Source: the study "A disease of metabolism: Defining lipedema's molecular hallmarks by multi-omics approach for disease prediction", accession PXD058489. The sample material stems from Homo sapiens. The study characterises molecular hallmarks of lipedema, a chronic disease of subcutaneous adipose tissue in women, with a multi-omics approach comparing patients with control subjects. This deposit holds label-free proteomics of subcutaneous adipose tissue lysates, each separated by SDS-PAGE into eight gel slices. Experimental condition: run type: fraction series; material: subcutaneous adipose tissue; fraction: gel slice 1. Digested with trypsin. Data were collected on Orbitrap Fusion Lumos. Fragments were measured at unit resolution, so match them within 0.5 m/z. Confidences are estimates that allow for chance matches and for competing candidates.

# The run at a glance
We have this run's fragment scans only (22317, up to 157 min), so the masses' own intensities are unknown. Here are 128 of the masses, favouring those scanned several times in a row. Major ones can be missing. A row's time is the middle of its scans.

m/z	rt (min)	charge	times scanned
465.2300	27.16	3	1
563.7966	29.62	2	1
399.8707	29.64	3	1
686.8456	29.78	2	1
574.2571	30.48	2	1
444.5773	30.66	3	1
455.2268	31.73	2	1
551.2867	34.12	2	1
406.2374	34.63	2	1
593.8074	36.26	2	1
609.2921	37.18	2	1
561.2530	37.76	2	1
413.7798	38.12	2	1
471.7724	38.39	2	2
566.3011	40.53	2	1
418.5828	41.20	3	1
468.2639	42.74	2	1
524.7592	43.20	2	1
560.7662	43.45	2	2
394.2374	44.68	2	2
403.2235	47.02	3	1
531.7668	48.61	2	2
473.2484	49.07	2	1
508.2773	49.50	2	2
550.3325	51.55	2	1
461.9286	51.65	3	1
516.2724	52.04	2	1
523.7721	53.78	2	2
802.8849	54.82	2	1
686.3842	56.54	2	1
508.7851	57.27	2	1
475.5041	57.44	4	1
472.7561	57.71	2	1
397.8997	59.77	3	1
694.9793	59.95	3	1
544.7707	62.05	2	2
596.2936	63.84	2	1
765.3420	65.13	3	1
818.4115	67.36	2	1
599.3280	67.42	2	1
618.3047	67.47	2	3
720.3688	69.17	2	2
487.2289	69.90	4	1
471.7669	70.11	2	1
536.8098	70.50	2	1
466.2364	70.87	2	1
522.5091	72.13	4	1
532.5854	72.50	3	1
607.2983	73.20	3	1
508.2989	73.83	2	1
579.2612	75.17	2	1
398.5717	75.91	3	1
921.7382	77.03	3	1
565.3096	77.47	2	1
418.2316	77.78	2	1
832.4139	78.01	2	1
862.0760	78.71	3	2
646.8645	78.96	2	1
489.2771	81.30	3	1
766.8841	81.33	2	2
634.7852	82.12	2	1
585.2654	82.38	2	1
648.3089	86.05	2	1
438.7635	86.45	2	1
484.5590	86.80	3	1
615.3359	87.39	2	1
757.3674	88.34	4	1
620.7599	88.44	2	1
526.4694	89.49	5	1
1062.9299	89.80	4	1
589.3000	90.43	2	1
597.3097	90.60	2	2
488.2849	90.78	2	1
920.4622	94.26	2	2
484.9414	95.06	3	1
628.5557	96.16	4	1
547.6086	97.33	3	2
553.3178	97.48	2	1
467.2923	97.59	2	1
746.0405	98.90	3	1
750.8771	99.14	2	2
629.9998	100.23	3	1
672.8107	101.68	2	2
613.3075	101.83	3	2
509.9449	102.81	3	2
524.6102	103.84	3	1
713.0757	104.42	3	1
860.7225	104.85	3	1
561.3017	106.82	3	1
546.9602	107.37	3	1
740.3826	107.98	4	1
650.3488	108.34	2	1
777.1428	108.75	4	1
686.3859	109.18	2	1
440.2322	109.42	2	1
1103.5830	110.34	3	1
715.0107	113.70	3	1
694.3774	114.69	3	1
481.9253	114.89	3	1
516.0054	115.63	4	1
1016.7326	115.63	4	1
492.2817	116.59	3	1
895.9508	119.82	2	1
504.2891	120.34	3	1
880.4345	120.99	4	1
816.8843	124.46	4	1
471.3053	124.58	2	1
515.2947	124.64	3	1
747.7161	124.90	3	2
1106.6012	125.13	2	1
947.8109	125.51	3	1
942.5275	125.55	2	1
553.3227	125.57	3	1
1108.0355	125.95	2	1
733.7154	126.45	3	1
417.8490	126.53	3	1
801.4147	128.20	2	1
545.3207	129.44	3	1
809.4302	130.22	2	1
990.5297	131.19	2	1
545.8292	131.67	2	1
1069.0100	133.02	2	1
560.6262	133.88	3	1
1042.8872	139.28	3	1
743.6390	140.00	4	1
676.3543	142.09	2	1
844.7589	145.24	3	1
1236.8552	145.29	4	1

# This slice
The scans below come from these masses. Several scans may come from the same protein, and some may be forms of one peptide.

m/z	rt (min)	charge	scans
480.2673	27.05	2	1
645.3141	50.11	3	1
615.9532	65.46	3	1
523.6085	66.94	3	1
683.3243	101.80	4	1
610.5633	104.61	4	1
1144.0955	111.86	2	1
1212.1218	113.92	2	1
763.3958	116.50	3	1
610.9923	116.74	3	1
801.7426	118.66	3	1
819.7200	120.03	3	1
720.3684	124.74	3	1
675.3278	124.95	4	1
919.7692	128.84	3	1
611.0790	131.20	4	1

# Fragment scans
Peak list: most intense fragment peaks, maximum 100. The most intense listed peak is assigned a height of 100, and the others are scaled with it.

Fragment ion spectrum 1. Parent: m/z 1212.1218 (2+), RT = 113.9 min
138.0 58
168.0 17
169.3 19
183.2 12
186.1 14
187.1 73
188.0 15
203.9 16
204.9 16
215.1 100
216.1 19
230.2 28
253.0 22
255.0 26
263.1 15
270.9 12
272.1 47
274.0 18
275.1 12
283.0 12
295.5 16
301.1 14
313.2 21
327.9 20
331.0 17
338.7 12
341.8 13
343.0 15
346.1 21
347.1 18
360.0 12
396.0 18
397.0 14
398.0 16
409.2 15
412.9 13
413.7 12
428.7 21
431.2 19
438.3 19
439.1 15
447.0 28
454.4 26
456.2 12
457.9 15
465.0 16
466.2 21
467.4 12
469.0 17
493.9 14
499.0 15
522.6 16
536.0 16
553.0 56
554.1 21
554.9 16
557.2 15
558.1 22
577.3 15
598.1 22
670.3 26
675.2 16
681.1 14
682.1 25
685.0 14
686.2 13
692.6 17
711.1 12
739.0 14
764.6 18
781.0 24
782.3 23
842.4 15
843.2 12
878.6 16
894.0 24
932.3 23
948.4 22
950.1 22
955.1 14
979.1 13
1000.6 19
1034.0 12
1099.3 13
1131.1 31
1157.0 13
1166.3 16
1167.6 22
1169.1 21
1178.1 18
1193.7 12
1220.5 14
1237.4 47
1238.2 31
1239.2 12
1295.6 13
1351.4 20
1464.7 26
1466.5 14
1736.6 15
What each peak is:
272.1,y2
409.2,y3
466.2,y4
553.0,y5
682.1,y6
781.0,y7
1166.3,y11
1237.4,y12
1464.7,y14
782.3,y15++
215.1,b2
346.1,b3
447.0,b4
255.0,y2-NH3
327.9,b3-H2O
557.2,b5-H2O
558.1,b5-NH3
670.3,b6-H2O
187.1,a2
554.1,y5 iso1
1238.2,y12 iso1
Suggested sequence: TLMTQIDGVNLAANSLVESGHPR (0.99)
From: Spectrin beta chain, erythrocytic (SPTB, P11277)

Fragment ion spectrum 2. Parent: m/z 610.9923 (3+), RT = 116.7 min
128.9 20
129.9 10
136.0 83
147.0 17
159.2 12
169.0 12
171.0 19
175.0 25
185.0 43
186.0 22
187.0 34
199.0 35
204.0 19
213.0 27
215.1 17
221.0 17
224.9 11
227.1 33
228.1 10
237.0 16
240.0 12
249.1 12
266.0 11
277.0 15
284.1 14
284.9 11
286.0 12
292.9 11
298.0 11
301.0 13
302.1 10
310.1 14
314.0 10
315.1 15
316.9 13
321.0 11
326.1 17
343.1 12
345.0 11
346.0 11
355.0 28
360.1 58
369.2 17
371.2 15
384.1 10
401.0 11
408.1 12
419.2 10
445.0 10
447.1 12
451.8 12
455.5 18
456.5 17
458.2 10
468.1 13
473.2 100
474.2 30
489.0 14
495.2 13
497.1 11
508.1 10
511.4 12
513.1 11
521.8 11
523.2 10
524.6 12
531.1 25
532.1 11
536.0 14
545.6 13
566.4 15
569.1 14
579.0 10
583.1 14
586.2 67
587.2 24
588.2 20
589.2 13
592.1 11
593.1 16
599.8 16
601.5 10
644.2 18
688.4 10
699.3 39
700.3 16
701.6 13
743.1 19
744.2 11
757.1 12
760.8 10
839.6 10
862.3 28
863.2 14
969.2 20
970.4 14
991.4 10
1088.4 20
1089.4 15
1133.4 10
What each peak is:
175.0,y1
360.1,y3
473.2,y4
586.2,y5
699.3,y6
991.4,y8
1088.4,y9
213.0,b2
969.2,b9
286.0,y2-NH3
343.1,y3-NH3
185.0,a2
136.0,imm. Y
474.2,y4 iso1
587.2,y5 iso1
700.3,y6 iso1
970.4,b9 iso1
1089.4,y9 iso1
Suggested sequence: VIQGQ(deam)TDPEYLLLGQR (0.50); or VIQ(deam)GQTDPEYLLLGQR (0.30)
From: Spectrin beta chain, erythrocytic (SPTB, P11277), if the peptide is right

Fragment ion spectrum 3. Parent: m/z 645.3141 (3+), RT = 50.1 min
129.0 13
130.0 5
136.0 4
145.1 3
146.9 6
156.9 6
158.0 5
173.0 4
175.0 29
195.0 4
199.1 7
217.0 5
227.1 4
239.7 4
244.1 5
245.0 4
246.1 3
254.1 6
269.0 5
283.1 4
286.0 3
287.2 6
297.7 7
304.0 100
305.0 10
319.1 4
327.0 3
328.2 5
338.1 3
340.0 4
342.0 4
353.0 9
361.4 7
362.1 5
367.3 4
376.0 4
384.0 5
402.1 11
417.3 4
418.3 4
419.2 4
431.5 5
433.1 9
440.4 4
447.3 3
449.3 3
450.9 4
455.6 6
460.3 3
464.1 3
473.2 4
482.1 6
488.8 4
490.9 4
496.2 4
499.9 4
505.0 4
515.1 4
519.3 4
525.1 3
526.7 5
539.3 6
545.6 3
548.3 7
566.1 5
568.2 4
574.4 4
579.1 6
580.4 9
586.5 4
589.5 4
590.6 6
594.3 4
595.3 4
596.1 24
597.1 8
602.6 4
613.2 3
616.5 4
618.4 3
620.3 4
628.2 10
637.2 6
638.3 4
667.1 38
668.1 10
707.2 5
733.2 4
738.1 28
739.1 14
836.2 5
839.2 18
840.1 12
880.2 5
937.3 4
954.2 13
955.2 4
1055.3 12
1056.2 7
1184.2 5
What each peak is:
175.0,y1
304.0,y2
433.1,y3
596.1,y4
667.1,y5
738.1,y6
839.2,y7
954.2,y8
1055.3,y9
566.1,b4
637.2,b5
156.9,y1-H2O
286.0,y2-H2O
733.2,b6-NH3
597.1,y4 iso1
668.1,y5 iso1
739.1,y6 iso1
955.2,y8 iso1
1056.2,y9 iso1
Suggested sequence: KK(carb)HEAIETDTAAYEER (0.80); or K(carb)KHEAIETDTAAYEER (0.05)
From: Spectrin beta chain, erythrocytic (SPTB, P11277)

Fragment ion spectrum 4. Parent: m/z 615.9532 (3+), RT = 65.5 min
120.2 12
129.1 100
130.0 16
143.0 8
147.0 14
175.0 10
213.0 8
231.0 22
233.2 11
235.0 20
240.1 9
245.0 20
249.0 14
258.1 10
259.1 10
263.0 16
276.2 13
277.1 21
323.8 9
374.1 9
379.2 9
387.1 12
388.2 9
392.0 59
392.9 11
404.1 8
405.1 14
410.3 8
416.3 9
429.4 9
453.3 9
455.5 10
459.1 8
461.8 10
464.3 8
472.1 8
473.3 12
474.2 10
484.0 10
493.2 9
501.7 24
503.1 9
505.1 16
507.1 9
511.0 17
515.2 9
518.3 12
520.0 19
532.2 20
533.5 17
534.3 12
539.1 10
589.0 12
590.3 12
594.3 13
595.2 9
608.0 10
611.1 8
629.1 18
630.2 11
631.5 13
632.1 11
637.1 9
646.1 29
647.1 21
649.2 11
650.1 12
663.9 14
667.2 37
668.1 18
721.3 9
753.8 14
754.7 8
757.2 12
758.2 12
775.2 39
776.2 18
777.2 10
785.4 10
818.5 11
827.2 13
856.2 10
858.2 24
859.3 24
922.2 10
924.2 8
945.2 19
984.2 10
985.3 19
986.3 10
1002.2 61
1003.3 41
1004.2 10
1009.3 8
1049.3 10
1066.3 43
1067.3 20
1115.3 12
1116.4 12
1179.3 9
What each peak is:
147.0,y1
532.2,y4
646.1,y5
775.2,y6
922.2,y7
461.8,y7++
1009.3,y8
505.1,y8++
1066.3,y9
590.3,y10++
663.9,y11++
721.3,y12++
859.3,y14++
405.1,b3
667.2,b5
129.1,y1-H2O
245.0,y2-NH3
515.2,y4-NH3
629.1,y5-NH3
758.2,y6-NH3
258.1,b2-H2O
387.1,b3-H2O
503.1,b4-NH3
650.1,b5-NH3
668.1,b5 iso1
776.2,y6 iso1
1067.3,y9 iso1
Suggested sequence: KFEDFLGSM(ox)ENNRDK (0.99)
From: Spectrin beta chain, erythrocytic (SPTB, P11277)

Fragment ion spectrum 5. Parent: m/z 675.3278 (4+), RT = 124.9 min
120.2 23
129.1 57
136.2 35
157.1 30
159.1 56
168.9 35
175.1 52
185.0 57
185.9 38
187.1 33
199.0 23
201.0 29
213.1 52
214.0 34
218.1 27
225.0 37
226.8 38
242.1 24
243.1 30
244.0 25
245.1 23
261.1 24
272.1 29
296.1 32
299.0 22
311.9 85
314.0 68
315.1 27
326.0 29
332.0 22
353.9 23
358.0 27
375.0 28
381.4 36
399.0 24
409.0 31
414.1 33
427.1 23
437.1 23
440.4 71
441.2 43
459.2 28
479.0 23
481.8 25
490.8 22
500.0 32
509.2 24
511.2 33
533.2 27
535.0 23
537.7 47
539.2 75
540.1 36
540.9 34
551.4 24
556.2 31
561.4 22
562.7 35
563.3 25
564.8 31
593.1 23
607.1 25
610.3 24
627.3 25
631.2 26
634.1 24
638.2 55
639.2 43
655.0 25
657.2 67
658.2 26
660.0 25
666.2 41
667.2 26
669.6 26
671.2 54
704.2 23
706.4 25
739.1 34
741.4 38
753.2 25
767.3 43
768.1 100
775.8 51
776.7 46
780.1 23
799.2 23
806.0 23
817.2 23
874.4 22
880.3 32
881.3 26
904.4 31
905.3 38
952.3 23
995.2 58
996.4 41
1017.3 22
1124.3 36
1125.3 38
What each peak is:
175.1,y1
311.9,y2
539.2,y4
638.2,y5
767.3,y6
880.3,y7
995.2,y8
1124.3,y9
669.6,y11++
775.8,y13++
561.4,y14+++
1017.3,b8
509.2,b8++
427.1,b3-NH3
159.1,imm. W
540.1,y4 iso1
Suggested sequence: EKWLAEMEMPDTLEDLEVVQHR (0.99)
From: Spectrin beta chain, erythrocytic (SPTB, P11277)

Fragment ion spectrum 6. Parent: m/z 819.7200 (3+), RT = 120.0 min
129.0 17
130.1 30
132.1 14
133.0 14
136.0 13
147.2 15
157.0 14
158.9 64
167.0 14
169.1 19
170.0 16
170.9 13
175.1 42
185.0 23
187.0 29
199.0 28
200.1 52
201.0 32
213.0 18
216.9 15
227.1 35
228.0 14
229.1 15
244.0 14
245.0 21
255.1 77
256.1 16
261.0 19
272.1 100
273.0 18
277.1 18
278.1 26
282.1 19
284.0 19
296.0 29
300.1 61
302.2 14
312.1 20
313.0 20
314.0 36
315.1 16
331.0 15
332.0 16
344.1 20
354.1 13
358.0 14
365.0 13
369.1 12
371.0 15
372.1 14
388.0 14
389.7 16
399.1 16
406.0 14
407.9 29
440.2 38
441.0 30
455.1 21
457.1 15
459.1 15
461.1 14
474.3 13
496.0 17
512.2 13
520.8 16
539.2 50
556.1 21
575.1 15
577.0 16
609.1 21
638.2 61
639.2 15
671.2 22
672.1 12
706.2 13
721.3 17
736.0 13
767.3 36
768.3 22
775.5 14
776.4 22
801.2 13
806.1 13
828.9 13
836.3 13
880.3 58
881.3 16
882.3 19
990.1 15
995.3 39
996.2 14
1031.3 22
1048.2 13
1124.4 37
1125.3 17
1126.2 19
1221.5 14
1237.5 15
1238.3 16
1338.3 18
Against scan 5, this peptide measures about 241.14 Da lighter. Recurring here: scan 5's y1, y2, y4, y5, y6, y7, y8 and y9.
What each peak is:
175.1,y1
312.1,y2
440.2,y3
539.2,y4
638.2,y5
767.3,y6
880.3,y7
995.3,y8
1124.4,y9
1237.5,y10
300.1,b2
371.0,b3
282.1,b2-H2O
272.1,a2
158.9,imm. W
639.2,y5 iso1
768.3,y6 iso1
881.3,y7 iso1
996.2,y8 iso1
1125.3,y9 iso1
Suggested sequence: WLAEM(ox)EMPDTLEDLEVVQHR (0.70); or WLAEMEM(ox)PDTLEDLEVVQHR (0.25)
From: Spectrin beta chain, erythrocytic (SPTB, P11277)

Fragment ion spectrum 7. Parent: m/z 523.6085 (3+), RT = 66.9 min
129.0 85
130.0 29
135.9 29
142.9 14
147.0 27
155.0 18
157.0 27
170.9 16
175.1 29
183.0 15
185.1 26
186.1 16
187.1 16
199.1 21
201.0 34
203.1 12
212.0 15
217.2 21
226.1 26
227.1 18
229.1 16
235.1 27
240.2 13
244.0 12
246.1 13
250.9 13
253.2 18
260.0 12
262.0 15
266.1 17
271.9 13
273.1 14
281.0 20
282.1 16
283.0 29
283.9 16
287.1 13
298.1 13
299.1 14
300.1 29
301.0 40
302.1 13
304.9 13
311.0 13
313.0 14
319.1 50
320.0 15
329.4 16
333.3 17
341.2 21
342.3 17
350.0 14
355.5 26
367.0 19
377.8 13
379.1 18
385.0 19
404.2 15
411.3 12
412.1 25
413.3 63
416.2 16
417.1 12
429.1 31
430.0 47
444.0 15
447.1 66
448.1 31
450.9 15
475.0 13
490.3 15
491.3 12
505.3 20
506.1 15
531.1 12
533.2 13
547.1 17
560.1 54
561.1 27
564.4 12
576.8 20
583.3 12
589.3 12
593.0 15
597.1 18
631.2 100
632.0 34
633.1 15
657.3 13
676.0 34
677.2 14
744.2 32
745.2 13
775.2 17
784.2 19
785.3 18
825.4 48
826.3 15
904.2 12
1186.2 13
What each peak is:
147.0,y1
262.0,y2
319.1,y3
447.1,y4
560.1,y5
631.2,y6
744.2,y7
430.0,y8++
266.1,b2
379.1,b3
355.5,b6++
825.4,b7
413.3,b7++
505.3,b9++
129.0,y1-H2O
244.0,y2-H2O
561.1,y5 iso1
632.0,y6 iso1
745.2,y7 iso1
826.3,b7 iso1
Suggested sequence: HKLMEADIAIQGDK (0.99)
From: Spectrin beta chain, erythrocytic (SPTB, P11277)

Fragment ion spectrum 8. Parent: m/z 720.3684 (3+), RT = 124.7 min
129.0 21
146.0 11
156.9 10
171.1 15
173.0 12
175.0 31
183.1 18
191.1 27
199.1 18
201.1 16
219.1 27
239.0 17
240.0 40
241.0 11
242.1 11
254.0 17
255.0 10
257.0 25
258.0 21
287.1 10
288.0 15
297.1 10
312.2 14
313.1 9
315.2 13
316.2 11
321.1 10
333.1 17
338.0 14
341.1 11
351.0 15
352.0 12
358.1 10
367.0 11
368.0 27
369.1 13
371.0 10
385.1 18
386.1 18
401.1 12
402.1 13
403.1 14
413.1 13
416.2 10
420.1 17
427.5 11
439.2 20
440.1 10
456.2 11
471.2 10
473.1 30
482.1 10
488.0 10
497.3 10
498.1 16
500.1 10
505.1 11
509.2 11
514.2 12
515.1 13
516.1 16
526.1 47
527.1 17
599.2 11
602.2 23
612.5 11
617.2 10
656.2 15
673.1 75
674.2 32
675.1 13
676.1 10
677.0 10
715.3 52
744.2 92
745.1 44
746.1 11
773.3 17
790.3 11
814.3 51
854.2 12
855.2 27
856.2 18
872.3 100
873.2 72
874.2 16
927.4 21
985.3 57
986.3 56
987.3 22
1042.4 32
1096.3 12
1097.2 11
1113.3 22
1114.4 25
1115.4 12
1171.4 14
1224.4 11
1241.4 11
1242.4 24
What each peak is:
175.0,y1
338.0,y2
439.2,y3
526.1,y4
673.1,y5
744.2,y6
872.3,y7
985.3,y8
1241.4,y10
814.3,y14++
333.1,b3
420.1,b4
790.3,b8
156.9,y1-H2O
854.2,y7-H2O
855.2,y7-NH3
403.1,b4-NH3
516.1,b5-NH3
617.2,b6-NH3
773.3,b8-NH3
505.1,a5
527.1,y4 iso1
674.2,y5 iso1
745.1,y6 iso1
856.2,y7-NH3 iso1
873.2,y7 iso1
Suggested sequence: FANSLTGVQQQLQAFSTYR (0.99)
From: Spectrin beta chain, erythrocytic (SPTB, P11277)

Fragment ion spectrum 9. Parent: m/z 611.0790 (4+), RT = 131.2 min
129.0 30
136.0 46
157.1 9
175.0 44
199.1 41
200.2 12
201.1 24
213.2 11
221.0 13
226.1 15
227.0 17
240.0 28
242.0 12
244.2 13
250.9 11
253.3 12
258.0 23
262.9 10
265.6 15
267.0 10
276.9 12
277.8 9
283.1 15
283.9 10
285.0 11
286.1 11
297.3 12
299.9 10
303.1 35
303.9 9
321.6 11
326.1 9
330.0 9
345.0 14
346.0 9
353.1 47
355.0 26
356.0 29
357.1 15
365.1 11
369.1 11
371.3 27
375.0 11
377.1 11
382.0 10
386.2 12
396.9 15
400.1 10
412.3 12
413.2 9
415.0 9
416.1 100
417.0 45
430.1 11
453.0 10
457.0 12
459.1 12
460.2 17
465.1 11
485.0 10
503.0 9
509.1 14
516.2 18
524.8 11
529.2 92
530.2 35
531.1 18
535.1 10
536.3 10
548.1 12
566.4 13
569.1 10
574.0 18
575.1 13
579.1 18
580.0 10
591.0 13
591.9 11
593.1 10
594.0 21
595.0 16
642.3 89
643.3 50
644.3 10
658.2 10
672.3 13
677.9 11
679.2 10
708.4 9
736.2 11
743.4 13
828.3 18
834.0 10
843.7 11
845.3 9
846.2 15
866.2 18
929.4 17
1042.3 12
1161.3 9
What each peak is:
175.0,y1
303.1,y2
416.1,y3
529.2,y4
642.3,y5
929.4,y8
258.0,b2
240.0,b2-H2O
353.1,b3-H2O
516.2,b4-H2O
136.0,imm. Y
530.2,y4 iso1
Suggested sequence: EQIYSSLDYGKDLTSVLILQR (0.99)
From: Spectrin beta chain, erythrocytic (SPTB, P11277)

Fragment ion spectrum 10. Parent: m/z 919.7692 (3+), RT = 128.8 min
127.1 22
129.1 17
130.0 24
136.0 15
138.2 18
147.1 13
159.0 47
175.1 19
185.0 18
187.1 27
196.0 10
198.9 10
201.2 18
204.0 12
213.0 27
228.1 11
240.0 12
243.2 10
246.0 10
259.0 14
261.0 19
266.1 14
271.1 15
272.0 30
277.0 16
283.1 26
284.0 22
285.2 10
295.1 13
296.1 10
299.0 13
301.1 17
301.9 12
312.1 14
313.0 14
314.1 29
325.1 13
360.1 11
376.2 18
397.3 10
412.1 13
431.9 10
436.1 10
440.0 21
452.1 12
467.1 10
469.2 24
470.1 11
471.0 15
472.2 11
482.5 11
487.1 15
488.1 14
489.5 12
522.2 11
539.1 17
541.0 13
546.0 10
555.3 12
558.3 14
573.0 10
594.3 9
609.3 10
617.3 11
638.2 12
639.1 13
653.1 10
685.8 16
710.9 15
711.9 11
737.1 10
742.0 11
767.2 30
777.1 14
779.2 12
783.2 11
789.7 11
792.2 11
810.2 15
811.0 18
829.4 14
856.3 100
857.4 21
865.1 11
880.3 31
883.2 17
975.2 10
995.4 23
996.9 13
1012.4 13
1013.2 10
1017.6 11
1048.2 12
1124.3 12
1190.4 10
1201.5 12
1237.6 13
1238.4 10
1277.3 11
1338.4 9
What each peak is:
175.1,y1
312.1,y2
440.0,y3
539.1,y4
638.2,y5
767.2,y6
880.3,y7
995.4,y8
1124.3,y9
1237.6,y10
1338.4,y11
301.1,b2
487.1,b3
783.2,b6-NH3
159.0,imm. W
1238.4,y10 iso1
Suggested sequence: EK(carb)WLAEMEM(ox)PDTLEDLEVVQHR (0.45); or EK(carb)WLAEM(ox)EMPDTLEDLEVVQHR (0.40)
From: Spectrin beta chain, erythrocytic (SPTB, P11277)

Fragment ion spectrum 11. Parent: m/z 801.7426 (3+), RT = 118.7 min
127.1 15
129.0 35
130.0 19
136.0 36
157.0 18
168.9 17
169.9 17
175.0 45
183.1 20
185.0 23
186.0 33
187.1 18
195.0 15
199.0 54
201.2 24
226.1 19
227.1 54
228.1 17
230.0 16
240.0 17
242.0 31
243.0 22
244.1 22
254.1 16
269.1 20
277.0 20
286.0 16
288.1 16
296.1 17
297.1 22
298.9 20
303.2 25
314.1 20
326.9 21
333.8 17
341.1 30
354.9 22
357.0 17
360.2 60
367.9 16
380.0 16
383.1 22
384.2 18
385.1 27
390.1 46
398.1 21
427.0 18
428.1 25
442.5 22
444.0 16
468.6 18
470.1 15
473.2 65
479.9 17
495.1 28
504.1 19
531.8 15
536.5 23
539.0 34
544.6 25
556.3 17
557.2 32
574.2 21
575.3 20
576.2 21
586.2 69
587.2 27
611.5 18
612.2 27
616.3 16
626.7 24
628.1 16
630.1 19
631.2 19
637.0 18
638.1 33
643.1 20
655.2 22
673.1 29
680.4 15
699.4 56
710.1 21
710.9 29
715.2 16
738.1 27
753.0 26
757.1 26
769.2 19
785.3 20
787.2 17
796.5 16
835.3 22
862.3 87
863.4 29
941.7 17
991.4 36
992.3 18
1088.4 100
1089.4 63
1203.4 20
What each peak is:
175.0,y1
303.2,y2
360.2,y3
473.2,y4
586.2,y5
699.4,y6
862.3,y7
991.4,y8
1088.4,y9
1203.4,y10
574.2,b5
673.1,b6
157.0,y1-H2O
136.0,imm. Y
587.2,y5 iso1
863.4,y7 iso1
992.3,y8 iso1
1089.4,y9 iso1
Suggested sequence: ESGEK(carb)VIQGQTDPEYLLLGQR (0.90)
From: Spectrin beta chain, erythrocytic (SPTB, P11277)

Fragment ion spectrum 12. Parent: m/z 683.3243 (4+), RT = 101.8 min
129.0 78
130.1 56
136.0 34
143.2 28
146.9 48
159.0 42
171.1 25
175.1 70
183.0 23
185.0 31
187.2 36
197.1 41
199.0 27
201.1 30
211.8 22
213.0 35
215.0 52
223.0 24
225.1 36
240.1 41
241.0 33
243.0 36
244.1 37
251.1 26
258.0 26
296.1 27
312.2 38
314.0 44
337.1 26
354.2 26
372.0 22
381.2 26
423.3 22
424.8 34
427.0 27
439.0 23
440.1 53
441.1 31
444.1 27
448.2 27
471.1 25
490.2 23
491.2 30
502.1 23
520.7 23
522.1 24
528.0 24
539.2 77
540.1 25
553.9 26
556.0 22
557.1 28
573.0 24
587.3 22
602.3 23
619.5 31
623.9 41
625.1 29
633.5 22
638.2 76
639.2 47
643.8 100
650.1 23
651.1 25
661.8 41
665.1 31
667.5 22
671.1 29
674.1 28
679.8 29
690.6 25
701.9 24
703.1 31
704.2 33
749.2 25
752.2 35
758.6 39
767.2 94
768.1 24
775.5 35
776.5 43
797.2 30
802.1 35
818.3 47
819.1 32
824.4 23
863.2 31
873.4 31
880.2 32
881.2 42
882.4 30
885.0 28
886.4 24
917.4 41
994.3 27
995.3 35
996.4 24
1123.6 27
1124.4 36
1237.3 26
Against scan 5, the neutral mass is about 31.99 Da heavier. The peaks in common include that scan's y1, y4, y5, y6, y8 and y9.
What each peak is:
175.1,y1
440.1,y3
539.2,y4
638.2,y5
767.2,y6
995.3,y8
1124.4,y9
258.0,b2
444.1,b3
557.1,b4
159.0,imm. W
540.1,y4 iso1
768.1,y6 iso1
996.4,y8 iso1
Suggested sequence: EKWLAEM(ox)EM(ox)PDTLEDLEVVQHR (0.99)
From: Spectrin beta chain, erythrocytic (SPTB, P11277)

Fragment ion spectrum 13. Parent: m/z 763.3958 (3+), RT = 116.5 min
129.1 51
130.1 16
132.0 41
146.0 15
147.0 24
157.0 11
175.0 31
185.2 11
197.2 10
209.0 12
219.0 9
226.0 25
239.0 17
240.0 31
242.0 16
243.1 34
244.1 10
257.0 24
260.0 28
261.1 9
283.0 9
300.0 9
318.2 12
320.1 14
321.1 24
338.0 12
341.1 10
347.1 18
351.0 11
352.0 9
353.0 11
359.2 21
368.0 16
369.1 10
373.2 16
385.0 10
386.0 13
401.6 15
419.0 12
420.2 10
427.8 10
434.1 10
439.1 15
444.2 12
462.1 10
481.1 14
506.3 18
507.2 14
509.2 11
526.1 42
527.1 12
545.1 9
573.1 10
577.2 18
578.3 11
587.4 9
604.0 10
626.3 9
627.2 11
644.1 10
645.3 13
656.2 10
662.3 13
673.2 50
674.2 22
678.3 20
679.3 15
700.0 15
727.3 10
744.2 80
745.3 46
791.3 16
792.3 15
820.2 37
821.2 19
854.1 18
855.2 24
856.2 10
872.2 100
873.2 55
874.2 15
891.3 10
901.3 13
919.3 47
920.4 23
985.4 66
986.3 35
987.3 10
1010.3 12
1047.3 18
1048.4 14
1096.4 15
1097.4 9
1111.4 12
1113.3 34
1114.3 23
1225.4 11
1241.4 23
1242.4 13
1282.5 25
Compared with scan 8, the neutral mass is about 129.08 Da heavier. Shared peaks include scan 8's y2, y3, y4, y5, y6, y7, y8 and y10. Shifted by that mass: scan 8's b3 to 462.1 (b4 here), b8 to 919.3 (b9 here).
What each peak is:
175.0,y1
338.0,y2
439.1,y3
526.1,y4
673.2,y5
744.2,y6
872.2,y7
985.4,y8
1113.3,y9
1241.4,y10
347.1,b3
462.1,b4
662.3,b6
820.2,b8
919.3,b9
1047.3,b10
320.1,y2-H2O
1096.4,y9-NH3
901.3,b9-H2O
434.1,a4
527.1,y4 iso1
674.2,y5 iso1
745.3,y6 iso1
821.2,b8 iso1
873.2,y7 iso1
920.4,b9 iso1
986.3,y8 iso1
1048.4,b10 iso1
1097.4,y9-NH3 iso1
1114.3,y9 iso1
1242.4,y10 iso1
Suggested sequence: KFAN(deam)SLTGVQQQLQAFSTYR (0.95)
From: Spectrin beta chain, erythrocytic (SPTB, P11277)

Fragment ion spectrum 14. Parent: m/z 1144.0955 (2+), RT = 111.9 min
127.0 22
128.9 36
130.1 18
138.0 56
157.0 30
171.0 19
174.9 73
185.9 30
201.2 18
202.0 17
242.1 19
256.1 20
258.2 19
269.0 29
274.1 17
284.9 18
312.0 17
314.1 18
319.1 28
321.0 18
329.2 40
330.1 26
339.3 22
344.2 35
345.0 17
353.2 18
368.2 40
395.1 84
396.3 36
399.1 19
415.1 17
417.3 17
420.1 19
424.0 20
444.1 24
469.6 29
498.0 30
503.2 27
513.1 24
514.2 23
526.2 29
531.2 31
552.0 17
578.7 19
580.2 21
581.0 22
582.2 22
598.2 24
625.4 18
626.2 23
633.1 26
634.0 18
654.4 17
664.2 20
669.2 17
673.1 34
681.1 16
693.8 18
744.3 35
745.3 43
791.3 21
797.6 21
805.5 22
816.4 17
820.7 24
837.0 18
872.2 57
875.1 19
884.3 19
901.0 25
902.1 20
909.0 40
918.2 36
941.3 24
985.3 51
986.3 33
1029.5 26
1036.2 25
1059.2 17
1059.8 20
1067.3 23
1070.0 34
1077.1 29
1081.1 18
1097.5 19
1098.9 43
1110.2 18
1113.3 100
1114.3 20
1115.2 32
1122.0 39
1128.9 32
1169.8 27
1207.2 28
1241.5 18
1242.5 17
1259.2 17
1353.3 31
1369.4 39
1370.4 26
Compared with scan 13, the neutral mass is about 0.99 Da lighter. Shared peaks include that scan's y1, y4, y5, y6, y7, y8, y9 and y10.
What each peak is:
174.9,y1
526.2,y4
673.1,y5
744.3,y6
872.2,y7
985.3,y8
1113.3,y9
1241.5,y10
1369.4,y11
918.2,b9
157.0,y1-H2O
321.0,y2-NH3
444.1,b4-NH3
531.2,b5-NH3
745.3,b7-NH3
319.1,a3
633.1,a6
791.3,a8
986.3,y8 iso1
1114.3,y9 iso1
1242.5,y10 iso1
1370.4,y11 iso1
Suggested sequence: KFANSLTGVQQQLQAFSTYR (0.90)
From: Spectrin beta chain, erythrocytic (SPTB, P11277)

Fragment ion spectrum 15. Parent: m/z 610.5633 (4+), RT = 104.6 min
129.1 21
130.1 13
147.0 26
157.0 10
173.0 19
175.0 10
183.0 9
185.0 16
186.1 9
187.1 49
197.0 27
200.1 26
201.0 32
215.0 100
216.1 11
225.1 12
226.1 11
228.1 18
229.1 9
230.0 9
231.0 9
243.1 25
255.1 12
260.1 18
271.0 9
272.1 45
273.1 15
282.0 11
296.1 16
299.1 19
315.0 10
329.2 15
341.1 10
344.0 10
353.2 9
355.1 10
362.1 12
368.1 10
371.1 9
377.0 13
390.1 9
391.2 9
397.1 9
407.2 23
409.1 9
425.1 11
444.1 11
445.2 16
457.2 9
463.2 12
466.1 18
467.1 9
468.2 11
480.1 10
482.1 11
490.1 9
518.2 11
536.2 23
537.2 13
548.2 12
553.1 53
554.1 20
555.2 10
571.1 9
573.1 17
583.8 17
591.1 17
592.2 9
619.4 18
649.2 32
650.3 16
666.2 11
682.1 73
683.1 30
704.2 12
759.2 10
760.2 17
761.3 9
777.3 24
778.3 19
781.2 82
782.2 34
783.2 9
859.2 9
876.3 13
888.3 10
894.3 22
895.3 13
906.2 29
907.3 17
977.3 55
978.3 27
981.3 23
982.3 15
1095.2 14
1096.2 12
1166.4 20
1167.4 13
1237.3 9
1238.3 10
Relative to scan 1, the neutral mass is about 16.00 Da heavier. Recurring here: that scan's b2, y2, y3, y4, y5, y6, y7 and y11. Shifted by that mass: scan 1's b3 to 362.1.
What each peak is:
175.0,y1
272.1,y2
409.1,y3
466.1,y4
553.1,y5
682.1,y6
781.2,y7
894.3,y8
981.3,y9
1166.4,y11
583.8,y11++
619.4,y12++
215.0,b2
362.1,b3
591.1,b5
704.2,b6
876.3,b8
344.0,b3-H2O
573.1,b5-H2O
187.1,a2
554.1,y5 iso1
683.1,y6 iso1
895.3,y8 iso1
982.3,y9 iso1
1167.4,y11 iso1
Suggested sequence: TLM(ox)TQIDGVNLAANSLVESGHPR (0.99)
From: Spectrin beta chain, erythrocytic (SPTB, P11277)

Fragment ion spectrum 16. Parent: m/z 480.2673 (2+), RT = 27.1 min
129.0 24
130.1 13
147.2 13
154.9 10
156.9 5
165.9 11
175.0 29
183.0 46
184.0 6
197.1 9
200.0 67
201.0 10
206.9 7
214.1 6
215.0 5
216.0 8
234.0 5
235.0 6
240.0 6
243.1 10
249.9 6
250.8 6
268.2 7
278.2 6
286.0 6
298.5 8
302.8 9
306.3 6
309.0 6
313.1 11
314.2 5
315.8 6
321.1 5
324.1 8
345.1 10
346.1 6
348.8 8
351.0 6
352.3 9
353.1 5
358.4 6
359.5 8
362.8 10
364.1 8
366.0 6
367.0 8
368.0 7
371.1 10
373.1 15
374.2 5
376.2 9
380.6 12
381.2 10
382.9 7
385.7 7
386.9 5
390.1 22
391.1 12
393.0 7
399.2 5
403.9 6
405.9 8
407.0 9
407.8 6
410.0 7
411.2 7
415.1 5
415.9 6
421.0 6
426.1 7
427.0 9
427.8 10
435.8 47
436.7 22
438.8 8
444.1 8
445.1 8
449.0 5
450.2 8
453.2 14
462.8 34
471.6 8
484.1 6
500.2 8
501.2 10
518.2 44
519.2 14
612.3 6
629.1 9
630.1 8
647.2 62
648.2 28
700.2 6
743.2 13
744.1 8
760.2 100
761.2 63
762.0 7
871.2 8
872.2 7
What each peak is:
175.0,y1
390.1,y3
518.2,y4
647.2,y5
324.1,y5++
760.2,y6
380.6,y6++
200.0,b2
313.1,b3
373.1,y3-NH3
500.2,y4-H2O
501.2,y4-NH3
743.2,y6-NH3
183.0,b2-NH3
374.2,y3-NH3 iso1
519.2,y4 iso1
648.2,y5 iso1
744.1,y6-NH3 iso1
761.2,y6 iso1
Suggested sequence: AQLEQSKR (0.99)
From: Spectrin beta chain, erythrocytic (SPTB, P11277)

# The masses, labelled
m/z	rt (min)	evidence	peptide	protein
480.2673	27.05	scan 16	AQLEQSKR	SPTB
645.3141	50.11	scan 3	KK(carb)HEAIETDTAAYEER (site uncertain)	SPTB
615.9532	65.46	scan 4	KFEDFLGSM(ox)ENNRDK	SPTB
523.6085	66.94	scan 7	HKLMEADIAIQGDK	SPTB
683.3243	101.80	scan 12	EKWLAEM(ox)EM(ox)PDTLEDLEVVQHR	SPTB
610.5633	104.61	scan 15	TLM(ox)TQIDGVNLAANSLVESGHPR	SPTB
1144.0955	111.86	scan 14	KFANSLTGVQQQLQAFSTYR	SPTB
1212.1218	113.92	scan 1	TLMTQIDGVNLAANSLVESGHPR	SPTB
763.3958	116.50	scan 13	KFAN(deam)SLTGVQQQLQAFSTYR	SPTB
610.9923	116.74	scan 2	VIQGQ(deam)TDPEYLLLGQR (uncertain)	SPTB, if the peptide is right
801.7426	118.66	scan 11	ESGEK(carb)VIQGQTDPEYLLLGQR	SPTB
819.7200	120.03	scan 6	WLAEM(ox)EMPDTLEDLEVVQHR (site uncertain)	SPTB
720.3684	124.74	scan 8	FANSLTGVQQQLQAFSTYR	SPTB
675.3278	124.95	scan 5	EKWLAEMEMPDTLEDLEVVQHR	SPTB
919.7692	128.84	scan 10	EK(carb)WLAEMEM(ox)PDTLEDLEVVQHR (site uncertain)	SPTB
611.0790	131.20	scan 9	EQIYSSLDYGKDLTSVLILQR	SPTB

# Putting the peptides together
- Scans 1, 3, 4, 5, 6, 7, 8, 9, 10, 11, 12, 13, 14, 15 and 16: 11 peptides of Spectrin beta chain, erythrocytic (SPTB, P11277). These scans cover residues 329-348, 462-477, 570-583, 631-638, 657-677, 868-889, 899-921, 1122-1142 and 1209-1223 of its 2137 residues. Scan 2 may belong here too.